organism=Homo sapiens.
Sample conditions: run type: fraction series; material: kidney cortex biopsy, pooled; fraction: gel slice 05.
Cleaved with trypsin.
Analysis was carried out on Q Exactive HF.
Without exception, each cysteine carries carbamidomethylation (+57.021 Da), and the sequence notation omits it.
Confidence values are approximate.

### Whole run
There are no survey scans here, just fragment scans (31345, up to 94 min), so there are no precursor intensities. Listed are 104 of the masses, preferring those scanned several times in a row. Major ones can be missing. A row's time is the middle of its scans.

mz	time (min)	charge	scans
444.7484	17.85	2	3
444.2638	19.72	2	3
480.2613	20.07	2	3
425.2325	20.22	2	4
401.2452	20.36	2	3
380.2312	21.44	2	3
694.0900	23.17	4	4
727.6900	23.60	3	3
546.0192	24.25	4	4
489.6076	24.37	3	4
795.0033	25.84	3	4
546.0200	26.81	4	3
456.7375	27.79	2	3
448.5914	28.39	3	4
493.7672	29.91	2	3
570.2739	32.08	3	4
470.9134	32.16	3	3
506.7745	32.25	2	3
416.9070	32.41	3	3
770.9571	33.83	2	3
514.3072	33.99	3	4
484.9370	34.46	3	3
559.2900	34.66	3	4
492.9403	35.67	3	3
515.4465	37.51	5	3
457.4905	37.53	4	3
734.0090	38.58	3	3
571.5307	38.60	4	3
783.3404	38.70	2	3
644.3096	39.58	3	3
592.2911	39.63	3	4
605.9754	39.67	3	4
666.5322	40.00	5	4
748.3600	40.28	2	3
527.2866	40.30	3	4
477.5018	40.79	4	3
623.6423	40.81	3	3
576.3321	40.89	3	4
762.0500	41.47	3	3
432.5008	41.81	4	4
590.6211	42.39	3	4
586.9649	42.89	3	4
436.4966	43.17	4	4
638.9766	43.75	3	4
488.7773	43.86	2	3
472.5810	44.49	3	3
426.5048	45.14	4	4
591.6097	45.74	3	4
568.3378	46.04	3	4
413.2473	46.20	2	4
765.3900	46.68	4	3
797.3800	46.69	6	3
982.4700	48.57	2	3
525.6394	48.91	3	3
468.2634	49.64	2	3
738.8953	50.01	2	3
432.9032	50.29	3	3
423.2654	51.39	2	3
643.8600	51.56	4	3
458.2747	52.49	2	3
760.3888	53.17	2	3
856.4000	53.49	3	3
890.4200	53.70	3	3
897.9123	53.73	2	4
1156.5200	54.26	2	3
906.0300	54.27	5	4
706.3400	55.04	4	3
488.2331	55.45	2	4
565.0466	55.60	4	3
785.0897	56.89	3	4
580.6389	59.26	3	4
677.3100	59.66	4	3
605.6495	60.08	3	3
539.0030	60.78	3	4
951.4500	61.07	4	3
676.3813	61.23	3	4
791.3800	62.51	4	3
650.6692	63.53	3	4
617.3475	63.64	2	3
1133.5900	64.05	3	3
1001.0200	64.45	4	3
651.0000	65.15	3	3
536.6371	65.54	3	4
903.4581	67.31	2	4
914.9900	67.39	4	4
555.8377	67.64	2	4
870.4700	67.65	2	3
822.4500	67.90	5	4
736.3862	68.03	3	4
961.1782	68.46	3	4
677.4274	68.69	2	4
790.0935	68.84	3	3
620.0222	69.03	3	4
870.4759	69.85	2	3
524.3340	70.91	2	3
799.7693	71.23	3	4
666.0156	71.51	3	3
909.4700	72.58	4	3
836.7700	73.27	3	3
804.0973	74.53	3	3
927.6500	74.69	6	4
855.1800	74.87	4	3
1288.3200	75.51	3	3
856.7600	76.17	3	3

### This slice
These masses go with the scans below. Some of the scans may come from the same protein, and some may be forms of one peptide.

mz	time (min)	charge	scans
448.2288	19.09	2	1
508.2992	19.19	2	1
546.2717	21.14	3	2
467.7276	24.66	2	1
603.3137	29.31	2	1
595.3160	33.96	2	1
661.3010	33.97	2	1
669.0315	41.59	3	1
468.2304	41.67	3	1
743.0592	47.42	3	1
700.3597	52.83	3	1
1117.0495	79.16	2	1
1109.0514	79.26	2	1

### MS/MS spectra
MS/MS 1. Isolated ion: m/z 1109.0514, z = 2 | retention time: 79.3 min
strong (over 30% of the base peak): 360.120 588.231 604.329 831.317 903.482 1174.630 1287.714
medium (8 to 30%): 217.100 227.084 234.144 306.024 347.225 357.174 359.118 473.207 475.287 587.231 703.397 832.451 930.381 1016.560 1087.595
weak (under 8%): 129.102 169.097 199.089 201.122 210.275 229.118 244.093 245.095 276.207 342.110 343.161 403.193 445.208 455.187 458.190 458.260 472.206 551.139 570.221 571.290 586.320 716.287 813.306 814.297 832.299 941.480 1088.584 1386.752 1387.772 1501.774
Likeliest peptide: (+42.01)-AMDLDQDVLSALAEVEQLSK
Posterior probability: 90%
Explained peaks:
y1-H2O+	129.10
int LS	201.12
a2+	217.10
b2-H2O+	227.08
int DL	229.12
y2+	234.14
int DQ	244.09
b2+	245.10
b3-H2O+	342.11
int QDV	343.16
y3+	347.23
int LDQ	357.17
int DQD	359.12
b3+	360.12
a4+	445.21
int DQDV	458.19
y4-NH3+	458.26
int DLDQ	472.21
b4+	473.21
y4+	475.29
b5-H2O+	570.22
y5-H2O+	586.32
b5+	588.23
y5+	604.33
y6+	703.40
b6+	716.29
b7-H2O+	813.31
b7-NH3+	814.30
b7+	831.32
y8+	903.48
b8+	930.38
y9+	1016.56
y10+	1087.60
y11+	1174.63
y12+	1287.71

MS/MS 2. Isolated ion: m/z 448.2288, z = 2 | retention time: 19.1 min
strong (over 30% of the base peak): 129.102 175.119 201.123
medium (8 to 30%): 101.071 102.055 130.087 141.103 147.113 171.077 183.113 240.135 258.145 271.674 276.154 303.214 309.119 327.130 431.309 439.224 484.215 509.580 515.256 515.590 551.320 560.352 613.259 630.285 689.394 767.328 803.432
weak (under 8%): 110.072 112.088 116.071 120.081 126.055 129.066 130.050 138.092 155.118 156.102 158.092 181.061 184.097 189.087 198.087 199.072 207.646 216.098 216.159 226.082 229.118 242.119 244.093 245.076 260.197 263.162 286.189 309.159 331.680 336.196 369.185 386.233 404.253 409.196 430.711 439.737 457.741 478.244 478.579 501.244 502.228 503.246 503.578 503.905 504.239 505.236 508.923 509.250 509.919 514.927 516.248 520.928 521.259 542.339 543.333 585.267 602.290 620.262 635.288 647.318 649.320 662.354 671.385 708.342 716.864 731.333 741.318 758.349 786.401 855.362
Likeliest peptide: ESQFKEK
Posterior probability: 99%
Explained peaks:
Q immonium	101.07
a1+	102.06
F immonium	120.08
y1-H2O+	129.10
y1-NH3+	130.09
y1+	147.11
a2+	189.09
b2-H2O+	199.07
y2-H2O+	258.15
y2+	276.15
b3-H2O+	327.13
y5-NH3++	331.68
y3-H2O+	386.23
y3+	404.25
precursor-H2O++	439.22
y4+	551.32
b5-H2O+	602.29
y5-NH3+	662.35
b6-H2O+	731.33

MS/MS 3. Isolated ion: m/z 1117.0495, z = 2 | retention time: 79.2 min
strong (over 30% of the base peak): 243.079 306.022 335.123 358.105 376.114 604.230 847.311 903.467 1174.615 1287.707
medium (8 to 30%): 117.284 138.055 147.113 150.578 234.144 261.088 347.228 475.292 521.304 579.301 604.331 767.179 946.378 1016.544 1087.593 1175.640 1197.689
Compared with scan 1, this peptide measures about 16.00 Da heavier. The peaks in common include that scan's y3+, y4+, y5+, y8+, y9+, y10+, y11+ and y12+. Shifted by that mass: that scan's b2+ to 261.09, b3+ to 376.11, b5+ to 604.23, b7+ to 847.31, b8+ to 946.38.
Likeliest peptide: (+42.01)-AM(+15.99)DLDQDVLSALAEVEQLSK
Posterior probability: 90%
Explained peaks:
y1+	147.11
y2+	234.14
b2-H2O+	243.08
b2+	261.09
y3+	347.23
b3-H2O+	358.11
b3+	376.11
y4+	475.29
y11-NH3++	579.30
b5+	604.23
y5+	604.33
b7+	847.31
y8+	903.47
b8+	946.38
y9+	1016.54
y10+	1087.59
y11+	1174.62
y12+	1287.71

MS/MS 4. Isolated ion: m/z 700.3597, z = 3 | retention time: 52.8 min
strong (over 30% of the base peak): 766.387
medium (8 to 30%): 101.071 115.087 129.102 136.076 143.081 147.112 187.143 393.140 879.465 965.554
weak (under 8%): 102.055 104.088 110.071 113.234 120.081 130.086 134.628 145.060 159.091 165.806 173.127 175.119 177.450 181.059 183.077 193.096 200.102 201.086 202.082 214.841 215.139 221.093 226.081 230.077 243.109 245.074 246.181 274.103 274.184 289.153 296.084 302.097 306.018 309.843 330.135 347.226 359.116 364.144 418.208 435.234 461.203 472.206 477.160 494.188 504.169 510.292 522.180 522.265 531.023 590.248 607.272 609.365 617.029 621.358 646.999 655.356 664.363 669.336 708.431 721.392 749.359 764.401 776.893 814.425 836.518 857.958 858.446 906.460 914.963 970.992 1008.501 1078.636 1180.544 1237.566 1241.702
Likeliest peptide: AAQNSGEAEYIEKVVYTVK
Posterior probability: 99%
Explained peaks:
Q immonium	101.07
E immonium	102.06
a2+	115.09
y1-H2O+	129.10
y1-NH3+	130.09
Y immonium	136.08
b2+	143.08
y1+	147.11
y2+	246.18
int SGE	274.10
y3+	347.23
b5+	472.21
y4+	510.29
y5+	609.37
y10++	621.36
y6+	708.43
y12++	721.39
y14++	814.43
y7+	836.52
y15++	857.96
y16-NH3++	906.46
y16++	914.96
y8+	965.55
y9+	1078.64
y10+	1241.70

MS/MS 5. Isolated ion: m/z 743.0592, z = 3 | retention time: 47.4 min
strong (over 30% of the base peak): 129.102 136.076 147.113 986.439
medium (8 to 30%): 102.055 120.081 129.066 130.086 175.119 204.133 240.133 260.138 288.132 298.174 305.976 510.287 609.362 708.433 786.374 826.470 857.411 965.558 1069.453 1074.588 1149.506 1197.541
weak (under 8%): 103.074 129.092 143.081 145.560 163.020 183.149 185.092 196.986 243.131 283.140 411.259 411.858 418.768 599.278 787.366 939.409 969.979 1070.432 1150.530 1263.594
Against scan 4, the neutral mass is about 128.10 Da heavier. The peaks in common include scan 4's y1+, y4+, y5+, y6+ and y8+.
Likeliest peptide: KAAQNSGEAEYIEKVVYTVK
Posterior probability: 99%
Explained peaks:
E immonium	102.06
y1-H2O+	129.10
y1-NH3+	130.09
Y immonium	136.08
y1+	147.11
y7++	418.77
y4+	510.29
y5+	609.36
y6+	708.43
b8+	786.37
b9+	857.41
y8+	965.56
y17-H2O++	969.98
b10+	986.44
b11+	1149.51

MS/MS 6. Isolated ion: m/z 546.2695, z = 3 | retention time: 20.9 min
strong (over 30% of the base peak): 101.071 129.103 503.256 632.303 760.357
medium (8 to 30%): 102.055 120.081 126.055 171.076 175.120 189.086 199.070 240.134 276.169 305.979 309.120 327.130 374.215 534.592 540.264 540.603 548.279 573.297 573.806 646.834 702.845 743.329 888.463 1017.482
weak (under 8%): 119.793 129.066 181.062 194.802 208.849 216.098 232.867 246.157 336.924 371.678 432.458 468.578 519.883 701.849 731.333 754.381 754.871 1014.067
Likeliest peptide: ESQFKEKQEEQAR
Posterior probability: 99%
Explained peaks:
Q immonium	101.07
a1+	102.06
F immonium	120.08
y1+	175.12
a2+	189.09
b2-H2O+	199.07
int SQ	216.10
y2+	246.16
int FK	276.17
b3-H2O+	327.13
y6-H2O++	371.68
y3+	374.22
y4+	503.26
precursor-H2O+++	540.26
precursor-NH3+++	540.60
y9++	573.30
y5+	632.30
y10++	646.83
y11-H2O++	701.85
b6-H2O+	731.33
y6-NH3+	743.33
y12++	754.38
y6+	760.36
y7+	888.46
y8+	1017.48

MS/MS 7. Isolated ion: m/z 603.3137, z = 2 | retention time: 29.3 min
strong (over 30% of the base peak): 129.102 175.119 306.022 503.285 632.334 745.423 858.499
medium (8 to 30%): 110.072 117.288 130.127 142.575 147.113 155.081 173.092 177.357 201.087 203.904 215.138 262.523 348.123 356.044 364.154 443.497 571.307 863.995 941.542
Likeliest peptide: AEM(+15.99)LLEEAKR
Posterior probability: 99%
Explained peaks:
a2+	173.09
y1+	175.12
b2+	201.09
b3+	348.12
y4+	503.29
y5+	632.33
y6+	745.42
y7+	858.50
y8-CH4SO+	941.54

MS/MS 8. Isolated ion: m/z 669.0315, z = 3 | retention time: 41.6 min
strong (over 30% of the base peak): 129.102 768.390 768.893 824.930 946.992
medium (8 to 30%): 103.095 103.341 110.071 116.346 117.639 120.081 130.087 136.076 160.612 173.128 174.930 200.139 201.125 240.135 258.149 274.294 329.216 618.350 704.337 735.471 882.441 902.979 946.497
Likeliest peptide: ISGVIGPYRETVDSVERK
Posterior probability: 90%
Explained peaks:
y1-H2O+	129.10
y1-NH3+	130.09
Y immonium	136.08
a2+	173.13
b2+	201.13
b3-H2O+	240.14
b3+	258.15
y5+	618.35
y13++	768.39
y13++ isotope	768.89
y14++	824.93
y16++	902.98
y17++	946.50
y17++ isotope	946.99

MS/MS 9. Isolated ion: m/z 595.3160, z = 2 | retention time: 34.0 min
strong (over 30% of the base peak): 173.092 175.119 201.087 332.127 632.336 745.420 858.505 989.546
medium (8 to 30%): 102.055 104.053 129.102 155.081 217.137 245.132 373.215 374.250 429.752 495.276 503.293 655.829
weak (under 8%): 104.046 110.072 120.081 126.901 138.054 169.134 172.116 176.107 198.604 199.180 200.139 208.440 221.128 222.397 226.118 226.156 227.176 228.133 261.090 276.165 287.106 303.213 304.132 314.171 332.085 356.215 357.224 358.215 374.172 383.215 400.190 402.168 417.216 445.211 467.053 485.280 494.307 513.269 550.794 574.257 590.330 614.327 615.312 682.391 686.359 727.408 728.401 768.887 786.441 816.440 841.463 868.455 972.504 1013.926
Relative to scan 7, this peptide measures about 16.00 Da lighter. Shared peaks include that scan's b2+, y1+, y4+, y5+, y6+ and y7+. Shifted by that mass: scan 7's b3+ to 332.13.
Likeliest peptide: AEMLLEEAKR
Posterior probability: 99%
Explained peaks:
E immonium	102.06
M immonium	104.05
a2+	173.09
y1+	175.12
int LL-CO	199.18
int AK	200.14
b2+	201.09
int ML-CO	217.14
int LL	227.18
int ML	245.13
int EM	261.09
y2+	303.21
a3+	304.13
b3+	332.13
int LLE	356.22
y3-NH3+	357.22
int MLL	358.22
y6++	373.22
int EML	374.17
y3+	374.25
a4+	417.22
y7++	429.75
b4+	445.21
y4-H2O+	485.28
y8++	495.28
y4+	503.29
y9-H2O++	550.79
y5-H2O+	614.33
y5-NH3+	615.31
y5+	632.34
y6-H2O+	727.41
y6+	745.42
y7+	858.51
y8+	989.55

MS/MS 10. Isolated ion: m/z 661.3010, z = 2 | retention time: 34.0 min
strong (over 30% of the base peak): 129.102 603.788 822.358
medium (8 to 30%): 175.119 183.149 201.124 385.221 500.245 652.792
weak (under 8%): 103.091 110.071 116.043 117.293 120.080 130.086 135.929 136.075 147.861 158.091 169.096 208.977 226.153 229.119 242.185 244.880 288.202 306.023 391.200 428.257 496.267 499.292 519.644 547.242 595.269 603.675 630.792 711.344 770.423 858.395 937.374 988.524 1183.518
Likeliest peptide: DIRDPNFCER
Posterior probability: 99%
Explained peaks:
F immonium	120.08
y1-NH3+	158.09
y1+	175.12
a2+	201.12
b2+	229.12
b3+	385.22
b4+	500.25
y8++	547.24
y9-NH3++	595.27
y9++	603.79
precursor-NH3++	652.79
b6+	711.34
y6+	822.36
b7+	858.40
y7+	937.37

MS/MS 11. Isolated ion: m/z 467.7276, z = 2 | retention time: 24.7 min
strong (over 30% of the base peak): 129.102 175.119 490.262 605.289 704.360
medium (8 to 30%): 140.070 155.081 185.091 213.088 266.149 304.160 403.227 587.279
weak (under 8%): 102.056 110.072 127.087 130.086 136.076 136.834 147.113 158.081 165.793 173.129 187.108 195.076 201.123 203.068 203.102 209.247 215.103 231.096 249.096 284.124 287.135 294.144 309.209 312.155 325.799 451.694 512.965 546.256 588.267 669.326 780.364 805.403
Likeliest peptide: ETVDSVER
Posterior probability: 99%
Explained peaks:
a1+	102.06
int TV-CO	173.13
y1+	175.12
int SV	187.11
int TV	201.12
a2+	203.10
b2-H2O+	213.09
int VD	215.10
b2+	231.10
y2-NH3+	287.14
y5-H2O++	294.14
y2+	304.16
b3-H2O+	312.16
y3+	403.23
y4+	490.26
y5-H2O+	587.28
y5-NH3+	588.27
y5+	605.29
y6+	704.36
y7+	805.40

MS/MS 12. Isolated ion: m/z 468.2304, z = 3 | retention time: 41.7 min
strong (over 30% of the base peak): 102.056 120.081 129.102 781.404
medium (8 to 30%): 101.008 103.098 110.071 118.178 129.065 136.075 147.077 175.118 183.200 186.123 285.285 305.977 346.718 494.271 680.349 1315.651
Likeliest peptide: SSDFGKTWGVYR
Posterior probability: 90%
Explained peaks:
F immonium	120.08
Y immonium	136.08
a2+	147.08
y1+	175.12
int GK	186.12
y4+	494.27
y5+	680.35
y6+	781.40
y11+	1315.65

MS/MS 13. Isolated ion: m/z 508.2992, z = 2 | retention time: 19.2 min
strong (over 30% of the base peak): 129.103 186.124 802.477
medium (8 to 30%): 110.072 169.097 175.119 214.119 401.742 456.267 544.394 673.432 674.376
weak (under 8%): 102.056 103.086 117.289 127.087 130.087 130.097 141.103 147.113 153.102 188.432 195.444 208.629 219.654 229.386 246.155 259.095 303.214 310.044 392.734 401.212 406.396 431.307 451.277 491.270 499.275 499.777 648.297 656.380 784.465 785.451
Likeliest peptide: NVEELKRK
Posterior probability: 99%
Explained peaks:
E immonium	102.06
y1-H2O+	129.10
y1-NH3+	130.09
y1+	147.11
a2+	186.12
b2+	214.12
int EE	259.10
y2+	303.21
y6-H2O++	392.73
y6++	401.74
y3+	431.31
y7++	451.28
precursor-NH3++	499.78
y4+	544.39
y5+	673.43
y6-H2O+	784.47
y6-NH3+	785.45
y6+	802.48

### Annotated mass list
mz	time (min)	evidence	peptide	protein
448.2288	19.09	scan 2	ESQFKEK	LAMB1
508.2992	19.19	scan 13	NVEELKRK	LAMB1
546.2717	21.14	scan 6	ESQFKEKQEEQAR	LAMB1
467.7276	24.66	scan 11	ETVDSVER	LAMB1
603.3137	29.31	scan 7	AEM(+15.99)LLEEAKR	LAMB1
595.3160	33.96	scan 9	AEMLLEEAKR	LAMB1
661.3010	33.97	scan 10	DIRDPNFCER	LAMB1
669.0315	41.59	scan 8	ISGVIGPYRETVDSVERK	LAMB1
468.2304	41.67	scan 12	SSDFGKTWGVYR	LAMB1
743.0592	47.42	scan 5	KAAQNSGEAEYIEKVVYTVK	LAMB1
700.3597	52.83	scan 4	AAQNSGEAEYIEKVVYTVK	LAMB1
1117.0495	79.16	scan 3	(+42.01)-AM(+15.99)DLDQDVLSALAEVEQLSK	LAMB1
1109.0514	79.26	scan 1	(+42.01)-AMDLDQDVLSALAEVEQLSK	LAMB1

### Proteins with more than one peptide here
- Scans 1, 2, 3, 4, 5, 6, 7, 8, 9, 10, 11, 12 and 13: 11 peptides of Laminin subunit beta-1 (LAMB1, P07942). These scans cover residues 153-164, 388-397, 1209-1226, 1364-1376, 1444-1463, 1571-1580 and 1654-1680 of its 1786 residues.